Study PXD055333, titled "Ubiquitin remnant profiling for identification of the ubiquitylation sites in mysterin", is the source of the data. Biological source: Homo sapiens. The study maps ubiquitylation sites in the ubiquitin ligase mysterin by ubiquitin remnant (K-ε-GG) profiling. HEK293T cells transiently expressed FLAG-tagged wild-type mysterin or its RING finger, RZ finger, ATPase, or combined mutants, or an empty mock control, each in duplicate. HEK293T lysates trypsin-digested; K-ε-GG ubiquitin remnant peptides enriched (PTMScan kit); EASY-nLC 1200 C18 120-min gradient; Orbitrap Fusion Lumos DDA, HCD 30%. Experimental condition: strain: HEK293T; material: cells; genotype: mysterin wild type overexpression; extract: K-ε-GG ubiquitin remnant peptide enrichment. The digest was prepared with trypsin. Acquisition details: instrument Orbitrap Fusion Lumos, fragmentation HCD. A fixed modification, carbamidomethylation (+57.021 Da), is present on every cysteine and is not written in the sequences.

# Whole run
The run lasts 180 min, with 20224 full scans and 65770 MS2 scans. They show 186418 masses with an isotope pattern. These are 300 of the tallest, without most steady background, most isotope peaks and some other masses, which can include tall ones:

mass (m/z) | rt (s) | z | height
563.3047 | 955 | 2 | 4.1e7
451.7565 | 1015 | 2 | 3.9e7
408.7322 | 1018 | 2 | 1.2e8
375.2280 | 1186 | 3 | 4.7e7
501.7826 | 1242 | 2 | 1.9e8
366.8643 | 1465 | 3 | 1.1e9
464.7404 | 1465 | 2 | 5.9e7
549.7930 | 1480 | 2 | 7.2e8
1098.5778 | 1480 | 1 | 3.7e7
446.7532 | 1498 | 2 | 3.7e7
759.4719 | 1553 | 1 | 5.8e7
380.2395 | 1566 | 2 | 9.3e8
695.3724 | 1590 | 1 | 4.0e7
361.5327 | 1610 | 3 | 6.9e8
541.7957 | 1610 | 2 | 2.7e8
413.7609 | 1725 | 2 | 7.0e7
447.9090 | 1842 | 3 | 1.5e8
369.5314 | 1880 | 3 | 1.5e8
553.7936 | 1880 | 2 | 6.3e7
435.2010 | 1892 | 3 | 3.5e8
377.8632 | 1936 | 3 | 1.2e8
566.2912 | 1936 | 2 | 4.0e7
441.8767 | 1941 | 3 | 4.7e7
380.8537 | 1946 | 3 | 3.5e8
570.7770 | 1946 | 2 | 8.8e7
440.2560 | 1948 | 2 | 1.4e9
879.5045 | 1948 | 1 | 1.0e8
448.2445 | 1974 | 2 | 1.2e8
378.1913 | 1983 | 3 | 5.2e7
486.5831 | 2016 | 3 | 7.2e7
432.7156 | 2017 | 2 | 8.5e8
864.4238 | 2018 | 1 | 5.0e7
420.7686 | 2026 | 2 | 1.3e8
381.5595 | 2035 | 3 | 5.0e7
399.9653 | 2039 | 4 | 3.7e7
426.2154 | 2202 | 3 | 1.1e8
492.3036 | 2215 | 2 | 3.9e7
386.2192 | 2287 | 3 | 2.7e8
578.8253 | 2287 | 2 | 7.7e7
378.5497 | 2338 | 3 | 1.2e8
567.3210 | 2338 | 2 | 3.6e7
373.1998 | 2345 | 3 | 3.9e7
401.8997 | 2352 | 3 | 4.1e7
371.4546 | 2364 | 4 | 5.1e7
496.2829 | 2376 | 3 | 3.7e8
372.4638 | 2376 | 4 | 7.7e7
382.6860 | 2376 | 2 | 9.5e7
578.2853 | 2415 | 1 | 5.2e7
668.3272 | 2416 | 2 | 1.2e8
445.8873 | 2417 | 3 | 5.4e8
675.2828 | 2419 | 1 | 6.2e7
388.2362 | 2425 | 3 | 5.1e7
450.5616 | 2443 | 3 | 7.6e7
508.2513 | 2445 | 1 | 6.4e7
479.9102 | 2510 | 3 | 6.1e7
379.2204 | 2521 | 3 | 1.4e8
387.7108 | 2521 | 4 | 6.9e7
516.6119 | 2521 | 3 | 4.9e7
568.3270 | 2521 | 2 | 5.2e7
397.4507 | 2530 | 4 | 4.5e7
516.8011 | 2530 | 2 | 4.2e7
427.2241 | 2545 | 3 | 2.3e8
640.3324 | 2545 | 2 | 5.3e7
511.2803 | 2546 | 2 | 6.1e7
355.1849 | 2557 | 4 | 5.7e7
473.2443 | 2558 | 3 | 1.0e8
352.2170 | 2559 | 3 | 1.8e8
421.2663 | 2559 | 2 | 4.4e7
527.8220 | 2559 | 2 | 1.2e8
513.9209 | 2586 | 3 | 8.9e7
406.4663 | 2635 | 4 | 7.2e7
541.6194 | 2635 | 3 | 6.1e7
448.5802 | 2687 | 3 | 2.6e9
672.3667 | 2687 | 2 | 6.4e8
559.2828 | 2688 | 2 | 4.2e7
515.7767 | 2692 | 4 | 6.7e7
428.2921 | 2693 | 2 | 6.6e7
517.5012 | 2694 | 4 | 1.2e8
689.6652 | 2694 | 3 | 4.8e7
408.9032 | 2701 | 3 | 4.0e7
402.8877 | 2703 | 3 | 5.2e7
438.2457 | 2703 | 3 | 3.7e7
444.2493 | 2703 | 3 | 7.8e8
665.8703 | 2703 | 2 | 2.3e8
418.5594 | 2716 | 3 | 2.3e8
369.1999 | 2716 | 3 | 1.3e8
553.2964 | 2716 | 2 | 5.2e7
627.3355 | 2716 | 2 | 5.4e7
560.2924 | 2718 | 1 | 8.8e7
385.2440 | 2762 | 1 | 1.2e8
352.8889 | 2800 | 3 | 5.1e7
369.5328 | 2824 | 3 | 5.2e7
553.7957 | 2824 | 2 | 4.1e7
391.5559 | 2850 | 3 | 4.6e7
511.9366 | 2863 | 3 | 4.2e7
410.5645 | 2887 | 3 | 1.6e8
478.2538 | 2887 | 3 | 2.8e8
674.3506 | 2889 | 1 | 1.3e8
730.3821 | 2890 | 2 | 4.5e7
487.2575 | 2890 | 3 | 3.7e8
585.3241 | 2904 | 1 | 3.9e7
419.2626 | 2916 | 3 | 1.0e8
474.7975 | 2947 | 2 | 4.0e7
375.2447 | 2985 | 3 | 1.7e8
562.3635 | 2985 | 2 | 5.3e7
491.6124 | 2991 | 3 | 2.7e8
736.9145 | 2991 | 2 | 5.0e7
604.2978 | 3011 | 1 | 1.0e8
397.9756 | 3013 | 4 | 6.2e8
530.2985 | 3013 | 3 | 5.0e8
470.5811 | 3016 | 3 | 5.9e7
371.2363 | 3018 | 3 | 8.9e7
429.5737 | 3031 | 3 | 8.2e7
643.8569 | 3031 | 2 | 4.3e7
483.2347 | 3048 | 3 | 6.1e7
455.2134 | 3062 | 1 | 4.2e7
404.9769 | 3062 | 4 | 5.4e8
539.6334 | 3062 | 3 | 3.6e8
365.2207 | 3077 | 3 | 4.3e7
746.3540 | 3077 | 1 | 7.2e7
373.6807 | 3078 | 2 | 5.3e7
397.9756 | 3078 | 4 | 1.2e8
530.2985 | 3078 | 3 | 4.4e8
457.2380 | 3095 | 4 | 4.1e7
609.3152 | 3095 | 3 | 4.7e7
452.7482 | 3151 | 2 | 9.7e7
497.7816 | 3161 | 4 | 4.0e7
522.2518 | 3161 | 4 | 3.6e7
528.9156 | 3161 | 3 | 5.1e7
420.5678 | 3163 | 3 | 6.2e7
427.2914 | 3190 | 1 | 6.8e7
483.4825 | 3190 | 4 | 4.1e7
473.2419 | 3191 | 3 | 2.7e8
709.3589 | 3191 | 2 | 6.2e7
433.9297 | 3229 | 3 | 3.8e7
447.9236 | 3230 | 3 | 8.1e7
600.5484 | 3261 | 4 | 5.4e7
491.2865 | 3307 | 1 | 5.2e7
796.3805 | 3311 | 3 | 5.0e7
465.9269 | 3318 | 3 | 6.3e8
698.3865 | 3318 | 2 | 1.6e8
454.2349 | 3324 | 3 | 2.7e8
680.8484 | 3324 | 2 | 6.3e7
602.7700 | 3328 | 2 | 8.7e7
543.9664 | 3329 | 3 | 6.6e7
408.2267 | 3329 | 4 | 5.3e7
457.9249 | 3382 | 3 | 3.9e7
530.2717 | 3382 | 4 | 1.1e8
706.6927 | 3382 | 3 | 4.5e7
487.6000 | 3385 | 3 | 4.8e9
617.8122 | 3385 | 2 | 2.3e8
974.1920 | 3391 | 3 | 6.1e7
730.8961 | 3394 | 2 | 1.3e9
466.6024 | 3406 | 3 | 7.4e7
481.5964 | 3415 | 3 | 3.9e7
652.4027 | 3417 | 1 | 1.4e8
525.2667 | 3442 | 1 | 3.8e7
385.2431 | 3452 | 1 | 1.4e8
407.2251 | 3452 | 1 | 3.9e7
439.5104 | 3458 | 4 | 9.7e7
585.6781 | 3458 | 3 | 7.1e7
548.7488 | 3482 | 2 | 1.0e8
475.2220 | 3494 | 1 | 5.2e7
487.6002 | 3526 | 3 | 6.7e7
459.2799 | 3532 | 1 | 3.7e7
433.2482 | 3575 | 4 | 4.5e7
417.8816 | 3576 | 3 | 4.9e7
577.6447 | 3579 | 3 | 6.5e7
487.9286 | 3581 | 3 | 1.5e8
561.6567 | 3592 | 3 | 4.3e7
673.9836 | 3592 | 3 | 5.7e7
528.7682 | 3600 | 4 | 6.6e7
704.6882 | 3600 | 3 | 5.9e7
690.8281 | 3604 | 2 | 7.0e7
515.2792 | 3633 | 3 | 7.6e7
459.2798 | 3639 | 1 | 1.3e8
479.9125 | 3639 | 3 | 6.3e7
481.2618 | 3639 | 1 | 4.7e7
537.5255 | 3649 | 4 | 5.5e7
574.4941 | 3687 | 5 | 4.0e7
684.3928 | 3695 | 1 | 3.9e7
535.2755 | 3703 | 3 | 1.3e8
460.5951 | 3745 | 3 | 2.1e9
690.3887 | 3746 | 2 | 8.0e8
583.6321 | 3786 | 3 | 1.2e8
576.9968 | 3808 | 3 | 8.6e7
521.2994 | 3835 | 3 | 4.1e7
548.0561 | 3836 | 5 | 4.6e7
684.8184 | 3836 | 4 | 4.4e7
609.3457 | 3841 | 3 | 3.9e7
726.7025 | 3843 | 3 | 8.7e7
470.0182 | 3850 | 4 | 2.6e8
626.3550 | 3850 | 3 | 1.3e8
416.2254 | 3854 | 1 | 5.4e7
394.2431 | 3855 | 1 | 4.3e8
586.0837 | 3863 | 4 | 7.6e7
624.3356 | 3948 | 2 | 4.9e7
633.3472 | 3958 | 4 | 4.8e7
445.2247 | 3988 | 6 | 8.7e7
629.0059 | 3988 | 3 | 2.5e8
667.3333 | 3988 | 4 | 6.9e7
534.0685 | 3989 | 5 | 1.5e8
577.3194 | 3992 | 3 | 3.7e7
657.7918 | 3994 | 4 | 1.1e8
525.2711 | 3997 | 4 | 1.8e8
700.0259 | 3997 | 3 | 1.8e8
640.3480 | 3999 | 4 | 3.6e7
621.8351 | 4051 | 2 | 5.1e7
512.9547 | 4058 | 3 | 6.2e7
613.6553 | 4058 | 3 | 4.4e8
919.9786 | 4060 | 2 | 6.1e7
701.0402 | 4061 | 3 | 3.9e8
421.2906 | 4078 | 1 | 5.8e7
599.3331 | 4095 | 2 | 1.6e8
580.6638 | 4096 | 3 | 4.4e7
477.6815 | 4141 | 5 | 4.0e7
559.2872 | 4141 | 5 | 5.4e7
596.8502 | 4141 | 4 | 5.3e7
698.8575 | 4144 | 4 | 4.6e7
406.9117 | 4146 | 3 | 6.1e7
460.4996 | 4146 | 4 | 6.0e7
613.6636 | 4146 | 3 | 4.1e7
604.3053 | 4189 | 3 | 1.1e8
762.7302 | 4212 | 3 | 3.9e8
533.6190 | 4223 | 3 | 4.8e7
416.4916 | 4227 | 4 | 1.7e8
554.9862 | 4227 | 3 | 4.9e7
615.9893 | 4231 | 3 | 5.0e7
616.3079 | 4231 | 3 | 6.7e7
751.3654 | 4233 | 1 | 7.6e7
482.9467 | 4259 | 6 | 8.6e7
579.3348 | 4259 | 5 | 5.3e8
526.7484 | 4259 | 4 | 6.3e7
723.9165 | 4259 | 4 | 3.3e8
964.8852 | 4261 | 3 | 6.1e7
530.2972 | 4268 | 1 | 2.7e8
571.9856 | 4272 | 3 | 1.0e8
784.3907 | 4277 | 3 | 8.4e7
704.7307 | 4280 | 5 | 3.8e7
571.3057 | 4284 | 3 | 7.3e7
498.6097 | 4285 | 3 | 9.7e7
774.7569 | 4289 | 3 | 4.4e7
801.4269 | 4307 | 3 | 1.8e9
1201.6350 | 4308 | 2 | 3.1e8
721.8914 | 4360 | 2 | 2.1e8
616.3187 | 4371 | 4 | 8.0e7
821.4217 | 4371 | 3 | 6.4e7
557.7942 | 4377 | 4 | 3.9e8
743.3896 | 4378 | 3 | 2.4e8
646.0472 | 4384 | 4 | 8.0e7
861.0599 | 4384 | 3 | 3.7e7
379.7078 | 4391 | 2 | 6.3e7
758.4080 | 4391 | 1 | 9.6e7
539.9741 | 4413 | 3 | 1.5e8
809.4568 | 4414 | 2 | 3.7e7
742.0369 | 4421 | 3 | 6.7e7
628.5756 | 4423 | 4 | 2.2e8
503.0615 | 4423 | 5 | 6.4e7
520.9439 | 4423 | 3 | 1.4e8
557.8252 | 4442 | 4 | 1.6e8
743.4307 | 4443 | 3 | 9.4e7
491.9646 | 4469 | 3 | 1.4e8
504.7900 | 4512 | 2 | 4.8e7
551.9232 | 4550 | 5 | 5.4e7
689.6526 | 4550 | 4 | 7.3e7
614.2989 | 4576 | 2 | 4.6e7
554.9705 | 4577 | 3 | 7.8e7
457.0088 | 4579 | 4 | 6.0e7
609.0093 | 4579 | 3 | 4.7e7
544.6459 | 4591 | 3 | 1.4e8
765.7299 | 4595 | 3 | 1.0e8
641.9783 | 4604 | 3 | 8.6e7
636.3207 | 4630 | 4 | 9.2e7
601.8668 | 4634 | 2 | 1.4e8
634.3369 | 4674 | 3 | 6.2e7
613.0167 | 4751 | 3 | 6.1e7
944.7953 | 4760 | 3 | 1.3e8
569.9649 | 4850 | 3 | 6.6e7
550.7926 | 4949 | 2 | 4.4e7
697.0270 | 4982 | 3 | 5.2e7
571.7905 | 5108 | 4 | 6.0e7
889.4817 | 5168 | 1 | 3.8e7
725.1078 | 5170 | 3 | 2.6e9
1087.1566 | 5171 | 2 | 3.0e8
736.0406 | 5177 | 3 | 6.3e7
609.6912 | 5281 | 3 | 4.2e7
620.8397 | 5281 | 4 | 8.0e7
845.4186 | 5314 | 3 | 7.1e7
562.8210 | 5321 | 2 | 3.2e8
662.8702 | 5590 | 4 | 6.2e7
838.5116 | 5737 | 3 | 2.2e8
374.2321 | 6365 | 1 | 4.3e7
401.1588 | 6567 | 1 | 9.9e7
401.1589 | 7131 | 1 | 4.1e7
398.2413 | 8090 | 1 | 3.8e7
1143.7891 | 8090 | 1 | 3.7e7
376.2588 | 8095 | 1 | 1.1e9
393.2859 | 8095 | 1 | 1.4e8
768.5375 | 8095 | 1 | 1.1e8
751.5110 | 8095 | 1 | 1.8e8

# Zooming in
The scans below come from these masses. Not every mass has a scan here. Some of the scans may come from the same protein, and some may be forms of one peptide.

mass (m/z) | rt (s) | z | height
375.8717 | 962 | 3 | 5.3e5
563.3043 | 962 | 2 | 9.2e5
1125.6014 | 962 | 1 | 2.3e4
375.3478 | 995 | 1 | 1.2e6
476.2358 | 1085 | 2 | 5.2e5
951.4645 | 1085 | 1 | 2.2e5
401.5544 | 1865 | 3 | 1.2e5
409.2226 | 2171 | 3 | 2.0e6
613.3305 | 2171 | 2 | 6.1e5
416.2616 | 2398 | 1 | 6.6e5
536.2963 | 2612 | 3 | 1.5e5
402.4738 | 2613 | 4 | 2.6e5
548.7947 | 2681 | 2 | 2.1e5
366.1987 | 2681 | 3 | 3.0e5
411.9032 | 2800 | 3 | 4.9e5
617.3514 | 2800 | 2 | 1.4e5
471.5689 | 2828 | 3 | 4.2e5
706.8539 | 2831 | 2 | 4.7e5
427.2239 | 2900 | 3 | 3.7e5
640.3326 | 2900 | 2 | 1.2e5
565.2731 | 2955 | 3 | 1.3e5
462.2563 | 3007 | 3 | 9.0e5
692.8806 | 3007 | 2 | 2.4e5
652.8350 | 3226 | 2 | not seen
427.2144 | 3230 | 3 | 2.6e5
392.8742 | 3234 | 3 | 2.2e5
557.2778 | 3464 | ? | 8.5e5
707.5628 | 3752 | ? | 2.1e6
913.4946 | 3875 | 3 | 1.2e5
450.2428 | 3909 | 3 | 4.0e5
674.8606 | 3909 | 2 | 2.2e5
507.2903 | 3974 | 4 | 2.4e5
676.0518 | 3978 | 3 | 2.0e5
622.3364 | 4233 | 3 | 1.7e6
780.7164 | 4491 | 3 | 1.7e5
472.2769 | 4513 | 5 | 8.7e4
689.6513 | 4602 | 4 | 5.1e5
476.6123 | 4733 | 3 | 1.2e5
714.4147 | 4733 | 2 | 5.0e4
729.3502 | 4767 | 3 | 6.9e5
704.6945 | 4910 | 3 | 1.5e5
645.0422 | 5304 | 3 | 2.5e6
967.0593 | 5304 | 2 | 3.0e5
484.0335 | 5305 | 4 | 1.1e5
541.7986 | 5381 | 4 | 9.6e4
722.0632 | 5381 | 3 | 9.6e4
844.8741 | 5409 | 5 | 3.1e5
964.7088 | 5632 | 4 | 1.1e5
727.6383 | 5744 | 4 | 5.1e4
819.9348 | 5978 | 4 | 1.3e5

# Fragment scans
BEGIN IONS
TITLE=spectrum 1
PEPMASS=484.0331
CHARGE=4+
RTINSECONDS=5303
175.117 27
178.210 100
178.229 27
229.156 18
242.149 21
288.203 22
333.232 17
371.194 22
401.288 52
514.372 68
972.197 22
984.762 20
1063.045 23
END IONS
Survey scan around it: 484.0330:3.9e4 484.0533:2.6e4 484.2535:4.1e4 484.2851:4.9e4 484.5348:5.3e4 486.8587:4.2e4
Proposed sequence: LQTYK(+114.04)TAVETAVLLLR
Probability correct: 0.90
From: T-complex protein 1 subunit gamma (CCT3, P49368)
Fragment annotation: 175.117 = y1 | 242.149 = b2 | 288.203 = y2 | 401.288 = y3 | 514.372 = y4

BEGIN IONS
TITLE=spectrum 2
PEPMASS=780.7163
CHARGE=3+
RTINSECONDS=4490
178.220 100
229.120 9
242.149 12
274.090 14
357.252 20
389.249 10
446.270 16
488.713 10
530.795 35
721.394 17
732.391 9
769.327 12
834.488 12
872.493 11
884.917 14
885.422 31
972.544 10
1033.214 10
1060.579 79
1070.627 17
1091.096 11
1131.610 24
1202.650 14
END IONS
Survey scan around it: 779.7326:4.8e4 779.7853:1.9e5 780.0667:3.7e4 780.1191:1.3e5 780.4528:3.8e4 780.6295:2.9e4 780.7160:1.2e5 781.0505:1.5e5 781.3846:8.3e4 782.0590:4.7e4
Proposed sequence: LDTFCGSPPYAAPELFQGK(+114.04)K
Probability correct: 0.90
From: Serine/threonine-protein kinase MARK2 (MARK2, Q7KZI7) (or a close relative)
Fragment annotation: 229.120 = b2 | 389.249 = y2 | 446.270 = y3 | 530.795 = y8^2 | 721.394 = y5 | 834.488 = y6 | 1060.579 = y8 | 1131.610 = y9 | 1202.650 = y10

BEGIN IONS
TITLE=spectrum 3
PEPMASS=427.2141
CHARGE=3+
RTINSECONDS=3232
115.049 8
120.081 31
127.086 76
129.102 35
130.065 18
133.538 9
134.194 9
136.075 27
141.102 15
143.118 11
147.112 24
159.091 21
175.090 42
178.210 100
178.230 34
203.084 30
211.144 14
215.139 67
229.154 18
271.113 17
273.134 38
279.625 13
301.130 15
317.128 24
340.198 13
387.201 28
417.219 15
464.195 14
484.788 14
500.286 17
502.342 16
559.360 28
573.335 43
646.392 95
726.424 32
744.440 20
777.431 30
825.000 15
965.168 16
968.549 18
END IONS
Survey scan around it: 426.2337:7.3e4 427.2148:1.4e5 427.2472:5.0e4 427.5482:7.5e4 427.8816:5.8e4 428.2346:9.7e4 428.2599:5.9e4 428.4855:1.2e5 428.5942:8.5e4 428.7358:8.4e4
Proposed sequence: AMNWMSGK(+114.04)IK
Probability correct: 0.98
From: ATP-dependent 6-phosphofructokinase, muscle type (PFKM, P08237)
Fragment annotation: 129.102 = y1-H2O | 147.112 = y1 | 159.091 = imm. W | 175.090 = a2 | 203.084 = b2 | 317.128 = b3 | 387.201 = int. SGK(+114.04) | 500.286 = int. SGK(+114.04)I | 502.342 = y3 | 559.360 = y4 | 646.392 = y5 | 777.431 = y6

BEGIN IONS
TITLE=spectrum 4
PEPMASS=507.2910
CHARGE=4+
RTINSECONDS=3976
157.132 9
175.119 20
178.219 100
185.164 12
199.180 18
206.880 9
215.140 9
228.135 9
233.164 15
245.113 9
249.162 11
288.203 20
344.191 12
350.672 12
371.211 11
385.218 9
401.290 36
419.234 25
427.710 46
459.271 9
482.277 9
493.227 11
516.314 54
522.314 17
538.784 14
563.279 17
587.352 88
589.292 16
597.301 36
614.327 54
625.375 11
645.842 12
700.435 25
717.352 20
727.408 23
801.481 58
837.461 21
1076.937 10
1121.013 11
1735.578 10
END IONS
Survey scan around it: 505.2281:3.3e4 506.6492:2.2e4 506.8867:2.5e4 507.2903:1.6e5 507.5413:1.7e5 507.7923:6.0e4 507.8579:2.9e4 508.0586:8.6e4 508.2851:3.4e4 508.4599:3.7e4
Proposed sequence: KVQSGNINAAK(+114.04)TIADIIR
Probability correct: 0.99
From: T-complex protein 1 subunit gamma (CCT3, P49368)
Fragment annotation: 175.119 = y1 | 215.140 = int. TI | 228.135 = int. VQ | 288.203 = y2 | 344.191 = int. K(+114.04)T | 385.218 = int. AAK(+114.04) | 401.290 = y3 | 516.314 = y4 | 522.314 = y8^2 | 587.352 = y5 | 597.301 = b6-NH3 | 614.327 = b6 | 700.435 = y6 | 727.408 = b7 | 801.481 = y7

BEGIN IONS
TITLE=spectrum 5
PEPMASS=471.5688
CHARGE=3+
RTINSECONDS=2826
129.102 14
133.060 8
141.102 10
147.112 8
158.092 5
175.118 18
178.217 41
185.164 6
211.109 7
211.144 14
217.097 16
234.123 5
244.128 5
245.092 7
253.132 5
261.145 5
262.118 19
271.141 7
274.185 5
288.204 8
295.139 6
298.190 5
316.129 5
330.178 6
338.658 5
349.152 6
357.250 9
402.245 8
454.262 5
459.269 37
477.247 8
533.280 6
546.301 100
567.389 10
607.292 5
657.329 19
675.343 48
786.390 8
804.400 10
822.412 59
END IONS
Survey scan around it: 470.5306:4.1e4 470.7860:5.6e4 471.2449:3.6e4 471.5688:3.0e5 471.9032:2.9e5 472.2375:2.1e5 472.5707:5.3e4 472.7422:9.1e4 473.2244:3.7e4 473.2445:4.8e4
Proposed sequence: FNSK(+114.04)FESGNLR
Probability correct: 0.99
From: Cytosolic carboxypeptidase 1 (AGTPBP1, Q9UPW5)
Fragment annotation: 158.092 = y1-NH3 | 175.118 = y1 | 234.123 = a2 | 245.092 = b2-NH3 | 262.118 = b2 | 288.204 = y2 | 330.178 = int. SK(+114.04) | 349.152 = b3 | 402.245 = y3 | 459.269 = y4 | 477.247 = int. SK(+114.04)F | 546.301 = y5 | 657.329 = y6-H2O | 675.343 = y6 | 804.400 = y7-H2O | 822.412 = y7

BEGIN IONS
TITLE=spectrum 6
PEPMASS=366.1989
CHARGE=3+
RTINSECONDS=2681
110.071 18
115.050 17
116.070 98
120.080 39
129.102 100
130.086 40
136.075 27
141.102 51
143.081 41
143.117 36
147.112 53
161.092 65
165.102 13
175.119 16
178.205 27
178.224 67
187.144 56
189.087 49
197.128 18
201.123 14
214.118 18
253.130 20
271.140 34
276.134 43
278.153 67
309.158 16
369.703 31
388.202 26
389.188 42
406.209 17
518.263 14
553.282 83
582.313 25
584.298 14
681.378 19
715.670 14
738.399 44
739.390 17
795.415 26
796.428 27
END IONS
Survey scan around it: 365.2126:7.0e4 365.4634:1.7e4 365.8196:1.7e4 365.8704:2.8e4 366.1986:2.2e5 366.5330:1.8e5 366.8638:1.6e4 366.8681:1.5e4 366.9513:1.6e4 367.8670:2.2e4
Proposed sequence: STIK(+114.04)FQMK
Probability correct: 0.99
From: Large ribosomal subunit protein uL1 (RPL10A, P62906)
Fragment annotation: 120.080 = imm. F | 129.102 = y1-H2O | 130.086 = y1-NH3 | 147.112 = y1 | 161.092 = a2 | 189.087 = b2 | 278.153 = y2 | 388.202 = y3-H2O | 389.188 = y3-NH3 | 406.209 = y3 | 553.282 = y4 | 795.415 = y5

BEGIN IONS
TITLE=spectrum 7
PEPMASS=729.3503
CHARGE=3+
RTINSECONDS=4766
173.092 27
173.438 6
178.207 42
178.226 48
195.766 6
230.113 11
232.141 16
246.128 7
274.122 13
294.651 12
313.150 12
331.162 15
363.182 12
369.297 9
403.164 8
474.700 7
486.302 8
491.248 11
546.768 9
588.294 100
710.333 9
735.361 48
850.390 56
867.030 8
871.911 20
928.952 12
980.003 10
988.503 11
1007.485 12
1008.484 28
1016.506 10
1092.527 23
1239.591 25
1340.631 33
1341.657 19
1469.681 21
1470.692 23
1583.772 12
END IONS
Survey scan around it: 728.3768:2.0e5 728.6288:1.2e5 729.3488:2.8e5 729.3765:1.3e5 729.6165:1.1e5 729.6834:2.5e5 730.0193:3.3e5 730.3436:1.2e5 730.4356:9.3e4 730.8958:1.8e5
Proposed sequence: TAGTICLETFK(+114.04)DFPQMGR
Probability correct: 0.99
From: Eukaryotic peptide chain release factor GTP-binding subunit ERF3A (GSPT1, P15170) (or a close relative)
Fragment annotation: 173.092 = b2 | 230.113 = b3 | 232.141 = y2 | 246.128 = y4^2 | 274.122 = int. IC | 294.651 = y5^2 | 313.150 = b4-H2O | 331.162 = b4 | 363.182 = y3 | 403.164 = int. CLE | 491.248 = y4 | 546.768 = y8^2 | 588.294 = y5 | 735.361 = y6 | 850.390 = y7 | 871.911 = y13^2 | 1007.485 = y16^2 | 1092.527 = y8 | 1239.591 = y9 | 1340.631 = y10 | 1469.681 = y11 | 1470.692 = y11 iso1

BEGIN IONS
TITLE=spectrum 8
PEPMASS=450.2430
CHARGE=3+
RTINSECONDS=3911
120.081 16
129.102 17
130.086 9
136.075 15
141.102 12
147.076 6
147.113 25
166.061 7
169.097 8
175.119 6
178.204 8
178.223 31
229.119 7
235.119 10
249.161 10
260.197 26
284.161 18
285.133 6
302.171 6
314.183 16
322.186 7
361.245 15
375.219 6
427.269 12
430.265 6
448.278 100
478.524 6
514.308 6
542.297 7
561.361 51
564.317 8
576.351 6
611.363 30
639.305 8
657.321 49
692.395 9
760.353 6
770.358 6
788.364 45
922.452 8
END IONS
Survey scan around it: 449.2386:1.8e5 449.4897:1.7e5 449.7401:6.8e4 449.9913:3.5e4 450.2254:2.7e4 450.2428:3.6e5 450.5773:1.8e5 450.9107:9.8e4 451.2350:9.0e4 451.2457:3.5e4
Proposed sequence: K(+114.04)ALDDMISTLK
Probability correct: 0.99
From: T-complex protein 1 subunit gamma (CCT3, P49368)
Fragment annotation: 129.102 = y1-H2O | 130.086 = y1-NH3 | 147.113 = y1 | 229.119 = int. LD | 260.197 = y2 | 284.161 = int. IST-H2O | 302.171 = int. IST | 314.183 = b2 | 361.245 = y3 | 427.269 = b3 | 430.265 = y4-H2O | 448.278 = y4 | 542.297 = b4 | 561.361 = y5 | 639.305 = b5-H2O | 657.321 = b5 | 692.395 = y6 | 770.358 = b6-H2O | 788.364 = b6 | 922.452 = y8

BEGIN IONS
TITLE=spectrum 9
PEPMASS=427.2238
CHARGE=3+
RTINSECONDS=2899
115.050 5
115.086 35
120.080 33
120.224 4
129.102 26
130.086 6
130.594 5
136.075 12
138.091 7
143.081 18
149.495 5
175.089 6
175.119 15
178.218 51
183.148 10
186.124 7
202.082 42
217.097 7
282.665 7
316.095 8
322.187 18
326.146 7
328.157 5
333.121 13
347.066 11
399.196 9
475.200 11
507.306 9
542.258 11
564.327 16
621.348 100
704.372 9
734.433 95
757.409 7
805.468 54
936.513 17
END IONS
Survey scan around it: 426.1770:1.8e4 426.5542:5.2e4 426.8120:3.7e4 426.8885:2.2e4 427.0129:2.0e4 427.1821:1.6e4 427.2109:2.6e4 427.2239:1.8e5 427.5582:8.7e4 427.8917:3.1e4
Proposed sequence: AASNMALGK(+114.04)FR
Probability correct: 0.99
From: Serine/threonine-protein phosphatase 5 (PPP5C, P53041)
Fragment annotation: 115.086 = a2 | 120.080 = imm. F | 143.081 = b2 | 175.119 = y1 | 202.082 = int. SN | 282.665 = y3^2 | 322.187 = y2 | 326.146 = b4-H2O | 333.121 = int. SNM | 475.200 = b5 | 564.327 = y3 | 621.348 = y4 | 734.433 = y5 | 805.468 = y6 | 936.513 = y7

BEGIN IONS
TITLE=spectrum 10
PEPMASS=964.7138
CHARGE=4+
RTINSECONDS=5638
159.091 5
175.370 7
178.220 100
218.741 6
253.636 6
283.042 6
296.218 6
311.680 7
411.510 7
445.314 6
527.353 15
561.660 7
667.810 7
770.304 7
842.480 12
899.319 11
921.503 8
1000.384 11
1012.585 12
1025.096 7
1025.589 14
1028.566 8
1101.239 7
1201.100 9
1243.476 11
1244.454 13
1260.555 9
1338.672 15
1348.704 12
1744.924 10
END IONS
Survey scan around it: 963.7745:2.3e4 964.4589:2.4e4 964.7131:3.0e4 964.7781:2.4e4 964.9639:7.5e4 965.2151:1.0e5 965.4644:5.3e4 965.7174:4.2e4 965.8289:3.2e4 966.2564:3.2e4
Proposed sequence: HTQENCETWGVNGETGTLVDMK(+114.04)ELGIWEPLAVK
Probability correct: 0.90
From: T-complex protein 1 subunit gamma (CCT3, P49368)
Fragment annotation: 159.091 = imm. W | 527.353 = y5 | 842.480 = y7 | 899.319 = b7 | 921.503 = y15^2 | 1000.384 = b8 | 1012.585 = y9 | 1028.566 = y17^2 | 1243.476 = b10

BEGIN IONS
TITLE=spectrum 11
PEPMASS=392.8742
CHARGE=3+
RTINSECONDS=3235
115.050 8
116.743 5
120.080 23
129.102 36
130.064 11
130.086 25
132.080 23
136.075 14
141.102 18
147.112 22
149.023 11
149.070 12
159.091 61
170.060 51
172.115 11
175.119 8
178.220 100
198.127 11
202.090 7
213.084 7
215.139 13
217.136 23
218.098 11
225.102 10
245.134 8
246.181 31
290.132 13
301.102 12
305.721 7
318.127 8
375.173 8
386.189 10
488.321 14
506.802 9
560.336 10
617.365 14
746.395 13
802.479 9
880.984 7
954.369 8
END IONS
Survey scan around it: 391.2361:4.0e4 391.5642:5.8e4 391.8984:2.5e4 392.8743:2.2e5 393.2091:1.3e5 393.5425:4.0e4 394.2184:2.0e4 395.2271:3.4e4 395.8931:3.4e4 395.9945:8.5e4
Proposed sequence: WMLEEK(+114.04)VK
Probability correct: 0.99
From: GRIP1-associated protein 1 (GRIPAP1, Q4V328)
Fragment annotation: 129.102 = y1-H2O | 130.086 = y1-NH3 | 147.112 = y1 | 159.091 = imm. W | 246.181 = y2 | 290.132 = a2 | 318.127 = b2 | 488.321 = y3 | 617.365 = y4 | 746.395 = y5

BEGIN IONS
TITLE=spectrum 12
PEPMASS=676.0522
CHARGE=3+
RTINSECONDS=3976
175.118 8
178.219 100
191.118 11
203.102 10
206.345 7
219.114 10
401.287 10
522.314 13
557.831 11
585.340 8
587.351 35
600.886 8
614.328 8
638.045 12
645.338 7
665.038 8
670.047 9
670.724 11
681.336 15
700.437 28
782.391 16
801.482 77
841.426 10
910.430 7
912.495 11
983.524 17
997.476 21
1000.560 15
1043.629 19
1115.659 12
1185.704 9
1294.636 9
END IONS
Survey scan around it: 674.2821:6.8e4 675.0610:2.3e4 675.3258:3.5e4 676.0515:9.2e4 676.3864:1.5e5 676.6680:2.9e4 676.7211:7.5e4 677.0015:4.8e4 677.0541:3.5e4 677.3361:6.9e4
Same neutral mass as scan 4, in a different charge state and at about the same time. The peaks in common include scan 4's b6, y1, y3, y5, y6, y7 and y8^2.
Proposed sequence: KVQSGNINAAK(+114.04)TIADIIR
Probability correct: 0.99
From: T-complex protein 1 subunit gamma (CCT3, P49368)
Fragment annotation: 175.118 = y1 | 401.287 = y3 | 522.314 = y8^2 | 557.831 = y9^2 | 587.351 = y5 | 614.328 = b6 | 670.047 = prec-H2O^3 | 700.437 = y6 | 801.482 = y7 | 912.495 = b9 | 983.524 = b10 | 1043.629 = y8 | 1185.704 = y10

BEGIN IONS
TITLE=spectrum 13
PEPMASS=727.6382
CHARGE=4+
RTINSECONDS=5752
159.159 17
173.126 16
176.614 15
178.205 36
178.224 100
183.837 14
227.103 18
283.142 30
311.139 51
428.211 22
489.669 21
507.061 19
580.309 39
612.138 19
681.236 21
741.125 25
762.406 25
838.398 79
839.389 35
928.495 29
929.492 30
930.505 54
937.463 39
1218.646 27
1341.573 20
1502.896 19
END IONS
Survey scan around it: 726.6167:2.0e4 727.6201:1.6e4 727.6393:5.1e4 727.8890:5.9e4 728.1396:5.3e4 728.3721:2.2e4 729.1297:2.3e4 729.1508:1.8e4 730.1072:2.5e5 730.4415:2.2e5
Proposed sequence: YFVLYK(+114.04)PPPKDNIPALVEEYLER
Probability correct: 0.75
Alternative assignments: YFVLYKPPPK(+114.04)DNIPALVEEYLER (prob. 0.15)
From: Activating signal cointegrator 1 complex subunit 2 (ASCC2, Q9H1I8)
Fragment annotation under the best match: 283.142 = a2 | 311.139 = b2 | 580.309 = y4 | 838.398 = y6 | 928.495 = b6 | 929.492 = b15^2 | 937.463 = y7 | 1218.646 = y10

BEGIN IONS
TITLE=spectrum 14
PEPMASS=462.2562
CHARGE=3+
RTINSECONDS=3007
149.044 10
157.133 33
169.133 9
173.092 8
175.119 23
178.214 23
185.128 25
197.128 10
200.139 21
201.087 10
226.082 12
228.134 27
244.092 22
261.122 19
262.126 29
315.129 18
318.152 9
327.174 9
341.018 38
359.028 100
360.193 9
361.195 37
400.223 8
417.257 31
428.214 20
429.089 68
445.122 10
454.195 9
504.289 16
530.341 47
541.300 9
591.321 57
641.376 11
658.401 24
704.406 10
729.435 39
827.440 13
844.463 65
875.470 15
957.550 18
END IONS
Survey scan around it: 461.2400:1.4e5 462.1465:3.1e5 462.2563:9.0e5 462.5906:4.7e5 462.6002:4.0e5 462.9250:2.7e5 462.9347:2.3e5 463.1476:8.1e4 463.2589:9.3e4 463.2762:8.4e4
Proposed sequence: LAENIDAQLK(+114.04)R
Probability correct: 0.99
From: Nuclear pore glycoprotein p62 (NUP62, P37198)
Fragment annotation: 157.133 = a2 | 175.119 = y1 | 185.128 = b2 | 315.129 = int. AEN | 417.257 = y2 | 428.214 = b4 | 530.341 = y3 | 541.300 = b5 | 641.376 = y4-NH3 | 658.401 = y4 | 729.435 = y5 | 827.440 = y6-NH3 | 844.463 = y6 | 957.550 = y7

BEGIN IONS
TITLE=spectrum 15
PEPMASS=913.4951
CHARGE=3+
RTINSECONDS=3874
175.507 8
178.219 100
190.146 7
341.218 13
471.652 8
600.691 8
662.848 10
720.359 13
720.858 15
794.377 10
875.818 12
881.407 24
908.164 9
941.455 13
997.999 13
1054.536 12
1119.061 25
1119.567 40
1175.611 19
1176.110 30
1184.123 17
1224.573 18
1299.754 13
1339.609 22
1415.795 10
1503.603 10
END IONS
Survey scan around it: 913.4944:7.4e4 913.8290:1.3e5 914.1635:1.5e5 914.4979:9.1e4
Proposed sequence: IVSRPEELREDDVGTGAGLLEIK(+114.04)K
Probability correct: 0.75
Alternative assignments: IVSRPEELREDDVGTGAGLLEIKK(+114.04) (prob. 0.15)
From: T-complex protein 1 subunit gamma (CCT3, P49368)
Fragment annotation under the best match: 662.848 = b11^2 | 720.359 = b12^2 | 720.858 = b12^2 iso1 | 941.455 = b18^2 | 997.999 = b19^2 | 1054.536 = b20^2 | 1119.061 = b21^2 | 1119.567 = b21^2 iso1 | 1175.611 = b22^2 | 1176.110 = b22^2 iso1 | 1299.754 = y12

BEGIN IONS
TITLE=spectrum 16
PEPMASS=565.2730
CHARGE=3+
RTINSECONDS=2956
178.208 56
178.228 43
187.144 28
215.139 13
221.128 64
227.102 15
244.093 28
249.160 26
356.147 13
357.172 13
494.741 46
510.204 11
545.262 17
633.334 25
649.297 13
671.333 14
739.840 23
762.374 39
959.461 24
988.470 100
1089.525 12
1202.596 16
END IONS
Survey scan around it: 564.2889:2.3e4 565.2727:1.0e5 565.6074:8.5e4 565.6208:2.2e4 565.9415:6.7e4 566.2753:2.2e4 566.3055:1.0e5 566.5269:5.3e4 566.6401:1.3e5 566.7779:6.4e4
Proposed sequence: TFDQLTPEESK(+114.04)ER
Probability correct: 0.90
From: Calumenin (CALU, O43852)
Fragment annotation: 187.144 = int. LT-CO | 215.139 = int. LT | 221.128 = a2 | 227.102 = int. PE | 244.093 = int. DQ | 356.147 = int. PEE | 494.741 = y7^2 | 545.262 = y8^2 | 633.334 = y4 | 762.374 = y5 | 988.470 = y7 | 1089.525 = y8 | 1202.596 = y9

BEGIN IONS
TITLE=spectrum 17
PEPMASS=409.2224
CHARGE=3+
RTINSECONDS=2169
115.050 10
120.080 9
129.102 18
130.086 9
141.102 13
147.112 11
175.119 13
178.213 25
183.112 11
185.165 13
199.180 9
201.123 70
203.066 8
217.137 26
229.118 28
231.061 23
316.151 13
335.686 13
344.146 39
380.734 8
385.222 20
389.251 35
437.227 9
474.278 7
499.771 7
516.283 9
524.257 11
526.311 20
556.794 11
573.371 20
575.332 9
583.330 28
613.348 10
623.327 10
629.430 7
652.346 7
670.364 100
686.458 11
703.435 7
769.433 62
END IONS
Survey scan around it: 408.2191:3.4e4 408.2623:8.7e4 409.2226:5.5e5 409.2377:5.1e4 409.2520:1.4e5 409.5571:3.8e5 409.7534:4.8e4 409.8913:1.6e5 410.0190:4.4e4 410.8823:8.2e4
Proposed sequence: IDDIVSGHK(+114.04)K
Probability correct: 0.99
From: T-complex protein 1 subunit gamma (CCT3, P49368)
Fragment annotation: 129.102 = y1-H2O | 130.086 = y1-NH3 | 147.112 = y1 | 201.123 = a2 | 203.066 = int. DD-CO | 229.118 = b2 | 231.061 = int. DD | 316.151 = a3 | 335.686 = y5^2 | 344.146 = b3 | 385.222 = y6^2 | 389.251 = y2 | 437.227 = int. GHK(+114.04) | 524.257 = int. SGHK(+114.04) | 526.311 = y3 | 556.794 = y9^2 | 583.330 = y4 | 652.346 = y5-H2O | 670.364 = y5 | 769.433 = y6

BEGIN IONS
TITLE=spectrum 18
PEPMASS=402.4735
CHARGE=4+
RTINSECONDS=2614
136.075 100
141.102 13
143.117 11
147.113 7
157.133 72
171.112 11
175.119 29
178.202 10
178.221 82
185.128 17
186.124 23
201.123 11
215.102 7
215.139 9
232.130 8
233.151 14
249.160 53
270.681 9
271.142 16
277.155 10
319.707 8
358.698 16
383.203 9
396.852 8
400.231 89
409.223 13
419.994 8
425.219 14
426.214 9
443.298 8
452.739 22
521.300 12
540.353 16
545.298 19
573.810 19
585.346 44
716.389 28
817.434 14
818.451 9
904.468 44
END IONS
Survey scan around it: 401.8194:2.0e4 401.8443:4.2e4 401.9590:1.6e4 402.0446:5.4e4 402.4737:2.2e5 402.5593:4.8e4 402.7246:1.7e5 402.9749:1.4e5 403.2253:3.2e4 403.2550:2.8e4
Proposed sequence: ALYIK(+114.04)STMGKPQR
Probability correct: 0.99
From: Large ribosomal subunit protein uL1 (RPL10A, P62906)
Fragment annotation: 136.075 = imm. Y | 157.133 = a2 | 175.119 = y1 | 185.128 = b2 | 186.124 = int. GK | 249.160 = int. LY-CO | 277.155 = int. LY | 358.698 = y6^2 | 383.203 = y3-NH3 | 400.231 = y3 | 409.223 = y7^2 | 452.739 = y8^2 | 573.810 = y9^2 | 585.346 = y5 | 716.389 = y6 | 817.434 = y7 | 904.468 = y8

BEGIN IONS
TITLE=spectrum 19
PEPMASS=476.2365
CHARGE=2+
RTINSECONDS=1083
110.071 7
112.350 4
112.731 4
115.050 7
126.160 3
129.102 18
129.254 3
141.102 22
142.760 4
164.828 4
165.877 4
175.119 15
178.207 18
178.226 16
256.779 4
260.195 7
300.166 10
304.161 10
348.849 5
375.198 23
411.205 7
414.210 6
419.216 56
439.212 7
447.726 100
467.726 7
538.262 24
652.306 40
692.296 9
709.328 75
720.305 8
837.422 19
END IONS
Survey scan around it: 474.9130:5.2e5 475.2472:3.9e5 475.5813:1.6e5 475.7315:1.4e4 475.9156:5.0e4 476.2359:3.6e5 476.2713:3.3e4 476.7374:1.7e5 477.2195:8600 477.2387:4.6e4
Proposed sequence: K(+114.04)GNYAER
Probability correct: 0.99
From: Histone H2A type 2-B (H2AC21, Q8IUE6) (or a close relative)
Fragment annotation: 175.119 = y1 | 300.166 = b2 | 304.161 = y2 | 375.198 = y3 | 414.210 = b3 | 467.726 = prec-NH3^2 | 538.262 = y4 | 652.306 = y5 | 692.296 = y6-NH3 | 709.328 = y6

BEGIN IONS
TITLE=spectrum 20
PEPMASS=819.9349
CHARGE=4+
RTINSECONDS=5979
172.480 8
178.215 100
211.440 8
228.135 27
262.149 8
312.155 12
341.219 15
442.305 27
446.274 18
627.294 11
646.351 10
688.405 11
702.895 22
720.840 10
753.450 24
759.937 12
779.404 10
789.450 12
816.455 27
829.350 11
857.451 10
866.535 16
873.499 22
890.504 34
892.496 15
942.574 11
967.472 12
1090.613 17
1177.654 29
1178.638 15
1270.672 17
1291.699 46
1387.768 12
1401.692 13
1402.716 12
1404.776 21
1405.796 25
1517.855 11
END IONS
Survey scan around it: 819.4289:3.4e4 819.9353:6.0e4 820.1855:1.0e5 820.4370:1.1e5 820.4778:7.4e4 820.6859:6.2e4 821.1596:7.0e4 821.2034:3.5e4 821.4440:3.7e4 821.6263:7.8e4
Proposed sequence: KISIPVDISDSDMMLNIINSSITTK(+114.04)AISR
Probability correct: 0.99
From: T-complex protein 1 subunit gamma (CCT3, P49368)
Fragment annotation: 228.135 = int. LN | 262.149 = y2 | 312.155 = int. PVD | 341.219 = int. LNI | 442.305 = b4 | 446.274 = y4 | 627.294 = int. PVDISD | 646.351 = y11^2 | 688.405 = y5 | 702.895 = y12^2 | 753.450 = b7 | 789.450 = y6 | 816.455 = y14^2 | 866.535 = b8 | 890.504 = y7 | 1090.613 = y9 | 1177.654 = y10 | 1270.672 = b12 | 1291.699 = y11 | 1387.768 = y12-NH3 | 1401.692 = b13 | 1404.776 = y12 | 1517.855 = y13

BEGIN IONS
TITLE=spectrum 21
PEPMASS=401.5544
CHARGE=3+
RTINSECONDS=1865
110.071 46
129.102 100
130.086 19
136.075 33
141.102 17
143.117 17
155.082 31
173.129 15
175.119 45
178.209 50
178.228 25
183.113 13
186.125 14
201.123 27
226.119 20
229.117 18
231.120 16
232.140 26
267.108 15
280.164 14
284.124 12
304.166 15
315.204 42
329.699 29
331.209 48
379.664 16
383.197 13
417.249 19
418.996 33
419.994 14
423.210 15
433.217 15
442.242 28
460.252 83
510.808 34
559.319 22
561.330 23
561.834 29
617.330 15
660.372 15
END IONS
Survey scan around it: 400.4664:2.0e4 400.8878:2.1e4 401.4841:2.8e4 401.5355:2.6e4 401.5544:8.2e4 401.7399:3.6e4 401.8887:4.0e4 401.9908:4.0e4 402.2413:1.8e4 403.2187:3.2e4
Proposed sequence: DKGK(+114.04)TVEVGR
Probability correct: 0.55
Alternative assignments: DK(+114.04)GKTVEVGR (prob. 0.45)
From: Eukaryotic peptide chain release factor GTP-binding subunit ERF3A (GSPT1, P15170) (or a close relative)
Fragment annotation under the best match: 175.119 = y1 | 226.119 = b2-H2O | 232.140 = y2 | 280.164 = y5^2 | 284.124 = b3-NH3 | 331.209 = y3 | 442.242 = y4-H2O | 460.252 = y4 | 559.319 = y5 | 660.372 = y6

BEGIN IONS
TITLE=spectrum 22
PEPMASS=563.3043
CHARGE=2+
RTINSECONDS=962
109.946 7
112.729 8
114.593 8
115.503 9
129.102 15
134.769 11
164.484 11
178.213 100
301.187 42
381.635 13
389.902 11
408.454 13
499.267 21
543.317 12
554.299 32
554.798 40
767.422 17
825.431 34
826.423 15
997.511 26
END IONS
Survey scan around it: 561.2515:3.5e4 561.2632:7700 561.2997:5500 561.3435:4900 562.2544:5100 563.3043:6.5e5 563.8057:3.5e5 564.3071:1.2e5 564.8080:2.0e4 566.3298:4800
Proposed sequence: KTESHK(+114.04)PGK
Probability correct: 0.99
From: Histone H2A type 2-B (H2AC21, Q8IUE6)
Fragment annotation: 129.102 = y1-H2O | 301.187 = y3 | 499.267 = y8^2 | 543.317 = y4 | 554.299 = prec-H2O^2 | 554.798 = prec-NH3^2 | 767.422 = y6 | 825.431 = b6 | 997.511 = y8

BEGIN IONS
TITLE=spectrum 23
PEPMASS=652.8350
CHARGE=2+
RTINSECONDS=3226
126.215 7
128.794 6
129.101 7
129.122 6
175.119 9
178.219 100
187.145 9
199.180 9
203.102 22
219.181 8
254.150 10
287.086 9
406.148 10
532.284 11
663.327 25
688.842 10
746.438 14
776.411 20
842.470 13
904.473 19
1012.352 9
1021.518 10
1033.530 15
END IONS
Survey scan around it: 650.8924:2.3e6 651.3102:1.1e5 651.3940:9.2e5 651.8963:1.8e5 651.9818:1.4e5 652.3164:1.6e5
Proposed sequence: GTLEQIMK(+114.04)DR
Probability correct: 0.99
From: Serine/threonine-protein kinase MARK2 (MARK2, Q7KZI7) (or a close relative)
Fragment annotation: 175.119 = y1 | 254.150 = b3-H2O | 532.284 = y3 | 663.327 = y4 | 776.411 = y5 | 904.473 = y6

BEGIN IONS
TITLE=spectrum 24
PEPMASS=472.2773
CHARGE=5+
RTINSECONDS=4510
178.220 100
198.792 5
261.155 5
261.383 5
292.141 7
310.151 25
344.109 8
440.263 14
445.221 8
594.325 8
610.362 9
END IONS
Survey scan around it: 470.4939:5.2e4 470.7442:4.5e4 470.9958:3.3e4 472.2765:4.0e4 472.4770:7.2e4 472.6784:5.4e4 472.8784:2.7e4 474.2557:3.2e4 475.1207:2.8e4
Proposed sequence: STIKFQMKKVLCLAVAVGHVK
Probability correct: 0.60
From: Large ribosomal subunit protein uL1 (RPL10A, P62906), if the peptide is right
Fragment annotation: 440.263 = y4 | 610.362 = y6

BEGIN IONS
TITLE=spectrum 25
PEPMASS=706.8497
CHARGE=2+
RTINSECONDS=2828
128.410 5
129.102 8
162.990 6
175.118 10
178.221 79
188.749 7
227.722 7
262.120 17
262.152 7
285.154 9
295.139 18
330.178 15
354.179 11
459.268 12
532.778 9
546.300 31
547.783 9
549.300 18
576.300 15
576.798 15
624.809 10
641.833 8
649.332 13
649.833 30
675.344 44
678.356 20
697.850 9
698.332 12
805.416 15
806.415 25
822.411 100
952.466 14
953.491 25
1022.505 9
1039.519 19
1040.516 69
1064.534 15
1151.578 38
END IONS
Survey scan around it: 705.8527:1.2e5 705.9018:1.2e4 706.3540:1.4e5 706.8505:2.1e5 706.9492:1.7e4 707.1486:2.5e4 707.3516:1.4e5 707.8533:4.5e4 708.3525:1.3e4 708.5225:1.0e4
The same neutral mass as scan 5, at another charge and at about the same time. The peaks in common include scan 5's b2, y1, y4, y5, y6 and y7.
Proposed sequence: FNSK(+114.04)FESGNLR
Probability correct: 0.99
From: Cytosolic carboxypeptidase 1 (AGTPBP1, Q9UPW5)
Fragment annotation: 175.118 = y1 | 262.120 = b2 | 285.154 = int. GNL | 330.178 = int. SK(+114.04) | 459.268 = y4 | 532.778 = y8^2 | 546.300 = y5 | 576.300 = y9^2 | 576.798 = y9^2 iso1 | 624.809 = y10-NH3^2 | 675.344 = y6 | 697.850 = prec-H2O^2 | 698.332 = prec-NH3^2 | 822.411 = y7 | 1151.578 = y9

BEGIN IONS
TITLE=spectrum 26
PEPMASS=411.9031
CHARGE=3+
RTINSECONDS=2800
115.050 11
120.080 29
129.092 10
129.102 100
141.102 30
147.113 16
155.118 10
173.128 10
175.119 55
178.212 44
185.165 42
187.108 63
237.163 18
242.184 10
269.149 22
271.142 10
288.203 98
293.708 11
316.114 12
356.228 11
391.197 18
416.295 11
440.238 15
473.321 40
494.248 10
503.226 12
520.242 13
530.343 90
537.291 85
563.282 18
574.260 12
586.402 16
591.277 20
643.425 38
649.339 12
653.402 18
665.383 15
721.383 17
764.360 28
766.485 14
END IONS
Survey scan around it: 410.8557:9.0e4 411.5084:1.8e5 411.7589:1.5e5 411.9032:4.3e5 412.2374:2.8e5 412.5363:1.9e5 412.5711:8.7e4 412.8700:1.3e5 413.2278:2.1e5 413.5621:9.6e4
Proposed sequence: KFDEALK(+114.04)LR
Probability correct: 0.99
From: ATP-dependent 6-phosphofructokinase, muscle type (PFKM, P08237)
Fragment annotation: 120.080 = imm. F | 175.119 = y1 | 288.203 = y2 | 316.114 = int. DEA | 391.197 = b3 | 520.242 = b4 | 530.343 = y3 | 563.282 = a5 | 591.277 = b5 | 643.425 = y4

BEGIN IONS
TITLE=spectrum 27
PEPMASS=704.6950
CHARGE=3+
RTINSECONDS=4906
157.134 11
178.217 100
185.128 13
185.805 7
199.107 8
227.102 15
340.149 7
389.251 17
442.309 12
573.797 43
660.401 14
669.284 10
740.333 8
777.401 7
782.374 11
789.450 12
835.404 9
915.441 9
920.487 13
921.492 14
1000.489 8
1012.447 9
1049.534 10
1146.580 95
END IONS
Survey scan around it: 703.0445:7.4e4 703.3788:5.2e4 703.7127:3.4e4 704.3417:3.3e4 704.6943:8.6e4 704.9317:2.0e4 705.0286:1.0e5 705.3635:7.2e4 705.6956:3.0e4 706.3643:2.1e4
Proposed sequence: LASFYEAAIPEMESAIK(+114.04)K
Probability correct: 0.90
From: Activating signal cointegrator 1 complex subunit 2 (ASCC2, Q9H1I8)
Fragment annotation: 157.134 = a2 | 185.128 = b2 | 199.107 = int. PE-CO | 227.102 = int. PE | 389.251 = y2 | 573.797 = y9^2 | 660.401 = y5 | 782.374 = b7 | 789.450 = y6 | 835.404 = b8-H2O | 920.487 = y7 | 921.492 = y7 iso1 | 1049.534 = y8 | 1146.580 = y9

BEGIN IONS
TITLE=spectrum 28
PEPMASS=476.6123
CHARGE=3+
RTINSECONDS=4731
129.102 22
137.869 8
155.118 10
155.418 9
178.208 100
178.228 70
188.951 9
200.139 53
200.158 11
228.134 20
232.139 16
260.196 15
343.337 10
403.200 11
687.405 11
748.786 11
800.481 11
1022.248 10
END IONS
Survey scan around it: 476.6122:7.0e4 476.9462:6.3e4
Proposed sequence: NIASK(+114.04)IANELKL
Probability correct: 0.90
From: Serine/threonine-protein kinase MARK2 (MARK2, Q7KZI7) (or a close relative)
Fragment annotation: 200.139 = a2 | 228.134 = b2 | 260.196 = y2 | 687.405 = y6 | 800.481 = y7

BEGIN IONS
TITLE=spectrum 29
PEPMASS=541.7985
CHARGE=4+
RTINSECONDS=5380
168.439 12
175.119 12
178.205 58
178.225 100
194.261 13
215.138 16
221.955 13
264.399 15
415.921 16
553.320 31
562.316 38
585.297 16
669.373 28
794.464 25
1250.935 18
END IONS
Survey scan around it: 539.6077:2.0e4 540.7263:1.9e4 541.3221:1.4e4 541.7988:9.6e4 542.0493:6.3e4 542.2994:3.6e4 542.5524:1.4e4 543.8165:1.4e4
Proposed sequence: NK(+114.04)LDLETLTDILQHQIR
Probability correct: 0.90
From: Arylamine N-acetyltransferase 1 (NAT1, P18440)
Fragment annotation: 175.119 = y1 | 553.320 = y4 | 562.316 = y9^2 | 585.297 = b4 | 669.373 = y11^2 | 794.464 = y6

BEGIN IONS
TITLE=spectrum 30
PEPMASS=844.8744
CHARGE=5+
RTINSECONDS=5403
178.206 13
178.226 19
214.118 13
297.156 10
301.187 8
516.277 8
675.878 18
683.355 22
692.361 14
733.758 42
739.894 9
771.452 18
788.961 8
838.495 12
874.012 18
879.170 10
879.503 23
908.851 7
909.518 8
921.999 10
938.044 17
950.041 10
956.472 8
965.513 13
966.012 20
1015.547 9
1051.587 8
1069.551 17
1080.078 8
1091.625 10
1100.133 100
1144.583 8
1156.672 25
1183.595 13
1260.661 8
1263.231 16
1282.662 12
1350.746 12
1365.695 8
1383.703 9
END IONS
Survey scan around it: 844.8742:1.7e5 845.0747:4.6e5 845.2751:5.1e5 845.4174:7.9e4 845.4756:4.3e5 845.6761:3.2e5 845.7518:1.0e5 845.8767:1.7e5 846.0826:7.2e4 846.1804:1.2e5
Proposed sequence: NDEELNKLLGGVTIAQGGVLPNIQAVLLPKK(+114.04)TESHKPGK
Probability correct: 0.35
Alternative assignments: NDEELNKLLGGVTIAQGGVLPNIQAVLLPKKTESHK(+114.04)PGK (prob. 0.25); NDEELNKLLGGVTIAQGGVLPNIQAVLLPK(+114.04)KTESHKPGK (prob. 0.25)
From: Histone H2A type 2-B (H2AC21, Q8IUE6)
Fragment annotation under the best match: 214.118 = int. GGV | 301.187 = y3 | 675.878 = y11^2 | 683.355 = b13-H2O^2 | 692.361 = b13^2 | 733.758 = y19^3 | 739.894 = b14-H2O^2 | 771.452 = y20^3 | 788.961 = y13^2 | 838.495 = y14^2 | 874.012 = y15^2 | 908.851 = y25^3 | 938.044 = y16^2 | 956.472 = b8 | 1069.551 = b9 | 1091.625 = y19-NH3^2 | 1100.133 = y19^2 | 1156.672 = y20^2 | 1183.595 = b11 | 1263.231 = y23^2 | 1282.662 = b12 | 1350.746 = y11 | 1365.695 = b13-H2O | 1383.703 = b13

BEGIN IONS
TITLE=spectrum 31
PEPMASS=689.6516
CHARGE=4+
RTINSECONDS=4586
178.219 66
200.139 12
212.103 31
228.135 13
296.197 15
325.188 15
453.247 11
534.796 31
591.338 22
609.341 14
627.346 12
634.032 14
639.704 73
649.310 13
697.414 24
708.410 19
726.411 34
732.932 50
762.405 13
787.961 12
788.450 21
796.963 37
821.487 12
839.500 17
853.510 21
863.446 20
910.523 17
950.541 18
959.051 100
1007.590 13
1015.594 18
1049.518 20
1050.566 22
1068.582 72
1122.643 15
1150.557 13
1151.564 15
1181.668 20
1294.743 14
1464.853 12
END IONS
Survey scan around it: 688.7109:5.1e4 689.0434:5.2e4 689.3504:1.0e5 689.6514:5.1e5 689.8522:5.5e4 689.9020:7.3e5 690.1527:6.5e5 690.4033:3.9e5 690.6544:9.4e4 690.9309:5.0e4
Proposed sequence: VTIAQGGVLPNIQAVLLPKK(+114.04)TESHK
Probability correct: 0.55
Alternative assignments: VTIAQGGVLPNIQAVLLPK(+114.04)KTESHK (prob. 0.30)
From: Histone H2A type 2-B (H2AC21, Q8IUE6) (or a close relative)
Fragment annotation under the best match: 200.139 = int. NI-CO | 212.103 = int. PN | 228.135 = int. NI | 296.197 = b3-H2O | 325.188 = int. LPN | 453.247 = int. PNIQ | 534.796 = y8^2 | 591.338 = y9^2 | 609.341 = b7-H2O | 627.346 = b7 | 639.704 = y16^3 | 697.414 = y11^2 | 708.410 = b8-H2O | 726.411 = b8 | 732.932 = y12^2 | 787.961 = y13-H2O^2 | 788.450 = y13-NH3^2 | 796.963 = y13^2 | 821.487 = b9-H2O | 839.500 = b9 | 853.510 = y14^2 | 910.523 = y15^2 | 950.541 = y16-NH3^2 | 959.051 = y16^2 | 1015.594 = y17^2 | 1050.566 = y8-H2O | 1068.582 = y8 | 1181.668 = y9 | 1294.743 = y10 | 1464.853 = y12

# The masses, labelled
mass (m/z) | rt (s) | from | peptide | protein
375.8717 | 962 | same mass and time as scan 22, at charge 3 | KTESHK(+114.04)PGK | H2AC21
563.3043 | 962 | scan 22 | KTESHK(+114.04)PGK | H2AC21
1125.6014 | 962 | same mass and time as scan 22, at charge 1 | KTESHK(+114.04)PGK | H2AC21
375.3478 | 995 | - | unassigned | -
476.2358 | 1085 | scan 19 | K(+114.04)GNYAER | H2AC21 (or a close relative)
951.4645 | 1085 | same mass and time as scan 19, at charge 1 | K(+114.04)GNYAER | H2AC21 (or a close relative)
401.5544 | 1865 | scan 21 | DKGK(+114.04)TVEVGR (site uncertain) | GSPT1 (or a close relative)
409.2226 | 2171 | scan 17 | IDDIVSGHK(+114.04)K | CCT3
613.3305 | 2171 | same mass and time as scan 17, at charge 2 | IDDIVSGHK(+114.04)K | CCT3
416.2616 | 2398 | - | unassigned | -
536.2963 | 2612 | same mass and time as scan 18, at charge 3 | ALYIK(+114.04)STMGKPQR | RPL10A
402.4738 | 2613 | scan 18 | ALYIK(+114.04)STMGKPQR | RPL10A
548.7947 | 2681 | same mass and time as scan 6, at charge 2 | STIK(+114.04)FQMK | RPL10A
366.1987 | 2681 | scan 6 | STIK(+114.04)FQMK | RPL10A
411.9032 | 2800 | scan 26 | KFDEALK(+114.04)LR | PFKM
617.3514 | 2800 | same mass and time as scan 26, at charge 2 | KFDEALK(+114.04)LR | PFKM
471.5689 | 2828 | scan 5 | FNSK(+114.04)FESGNLR | AGTPBP1
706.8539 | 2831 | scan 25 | FNSK(+114.04)FESGNLR | AGTPBP1
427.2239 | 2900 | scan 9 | AASNMALGK(+114.04)FR | PPP5C
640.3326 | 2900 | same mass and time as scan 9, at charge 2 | AASNMALGK(+114.04)FR | PPP5C
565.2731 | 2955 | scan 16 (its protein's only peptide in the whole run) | TFDQLTPEESK(+114.04)ER | CALU (rests on one peptide)
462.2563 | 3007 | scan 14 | LAENIDAQLK(+114.04)R | NUP62
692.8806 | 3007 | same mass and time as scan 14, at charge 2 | LAENIDAQLK(+114.04)R | NUP62
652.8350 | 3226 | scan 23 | GTLEQIMK(+114.04)DR | MARK2 (or a close relative)
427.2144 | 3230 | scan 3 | AMNWMSGK(+114.04)IK | PFKM
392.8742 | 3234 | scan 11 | WMLEEK(+114.04)VK | GRIPAP1
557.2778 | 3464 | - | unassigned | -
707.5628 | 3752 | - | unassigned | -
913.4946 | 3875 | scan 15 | IVSRPEELREDDVGTGAGLLEIK(+114.04)K (site uncertain) | CCT3
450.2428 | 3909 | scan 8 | K(+114.04)ALDDMISTLK | CCT3
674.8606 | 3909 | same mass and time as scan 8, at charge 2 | K(+114.04)ALDDMISTLK | CCT3
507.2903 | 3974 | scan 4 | KVQSGNINAAK(+114.04)TIADIIR | CCT3
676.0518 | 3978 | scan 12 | KVQSGNINAAK(+114.04)TIADIIR | CCT3
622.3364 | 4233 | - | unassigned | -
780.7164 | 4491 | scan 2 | LDTFCGSPPYAAPELFQGK(+114.04)K | MARK2 (or a close relative)
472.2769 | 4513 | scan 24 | STIKFQMKKVLCLAVAVGHVK (uncertain) | RPL10A, if the peptide is right
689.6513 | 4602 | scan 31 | VTIAQGGVLPNIQAVLLPKK(+114.04)TESHK (site uncertain) | H2AC21 (or a close relative)
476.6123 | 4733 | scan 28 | NIASK(+114.04)IANELKL | MARK2 (or a close relative)
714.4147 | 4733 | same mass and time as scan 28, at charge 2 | NIASK(+114.04)IANELKL | MARK2 (or a close relative)
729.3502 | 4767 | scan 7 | TAGTICLETFK(+114.04)DFPQMGR | GSPT1 (or a close relative)
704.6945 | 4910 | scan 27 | LASFYEAAIPEMESAIK(+114.04)K | ASCC2
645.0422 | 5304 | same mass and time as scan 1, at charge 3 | LQTYK(+114.04)TAVETAVLLLR | CCT3
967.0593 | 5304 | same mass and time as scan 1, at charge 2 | LQTYK(+114.04)TAVETAVLLLR | CCT3
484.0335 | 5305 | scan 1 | LQTYK(+114.04)TAVETAVLLLR | CCT3
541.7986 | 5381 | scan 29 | NK(+114.04)LDLETLTDILQHQIR | NAT1
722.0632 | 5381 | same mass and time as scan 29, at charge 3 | NK(+114.04)LDLETLTDILQHQIR | NAT1
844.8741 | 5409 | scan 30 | NDEELNKLLGGVTIAQGGVLPNIQAVLLPKK(+114.04)TESHKPGK (site uncertain) | H2AC21
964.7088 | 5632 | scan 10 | HTQENCETWGVNGETGTLVDMK(+114.04)ELGIWEPLAVK | CCT3
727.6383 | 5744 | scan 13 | YFVLYK(+114.04)PPPKDNIPALVEEYLER (site uncertain) | ASCC2
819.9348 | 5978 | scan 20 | KISIPVDISDSDMMLNIINSSITTK(+114.04)AISR | CCT3

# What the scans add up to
- Scans 1, 4, 8, 10, 12, 15, 17 and 20: 7 peptides of T-complex protein 1 subunit gamma (CCT3, P49368). These scans cover residues 21-38, 128-167, 331-354 and 470-528 of its 545 residues.
- Scans 2, 23 and 28: 3 peptides of Serine/threonine-protein kinase MARK2 (MARK2, Q7KZI7). These scans cover residues 206-225, 293-302 and 777-788 of its 788 residues. Each could also come from a close relative.
- Scans 3 and 26: 2 peptides of ATP-dependent 6-phosphofructokinase, muscle type (PFKM, P08237). These scans cover residues 366-374 and 683-692 of its 780 residues.
- Scans 6 and 18: 2 peptides of Large ribosomal subunit protein uL1 (RPL10A, P62906). These scans cover residues 153-160 and 203-215 of its 217 residues. Scan 24 may belong here too.
- Scans 7 and 21: 2 peptides of Eukaryotic peptide chain release factor GTP-binding subunit ERF3A (GSPT1, P15170). These scans cover residues 135-144 and 459-476 of its 499 residues. Each could also come from a close relative.
- Scans 13 and 27: 2 peptides of Activating signal cointegrator 1 complex subunit 2 (ASCC2, Q9H1I8). These scans cover residues 36-58 and 279-296 of its 757 residues.
- Scans 19, 22, 30 and 31: 4 peptides of Histone H2A type 2-B (H2AC21, Q8IUE6). These scans cover residues 37-43 and 90-128 of its 130 residues. 2 of the peptides could also come from a close relative.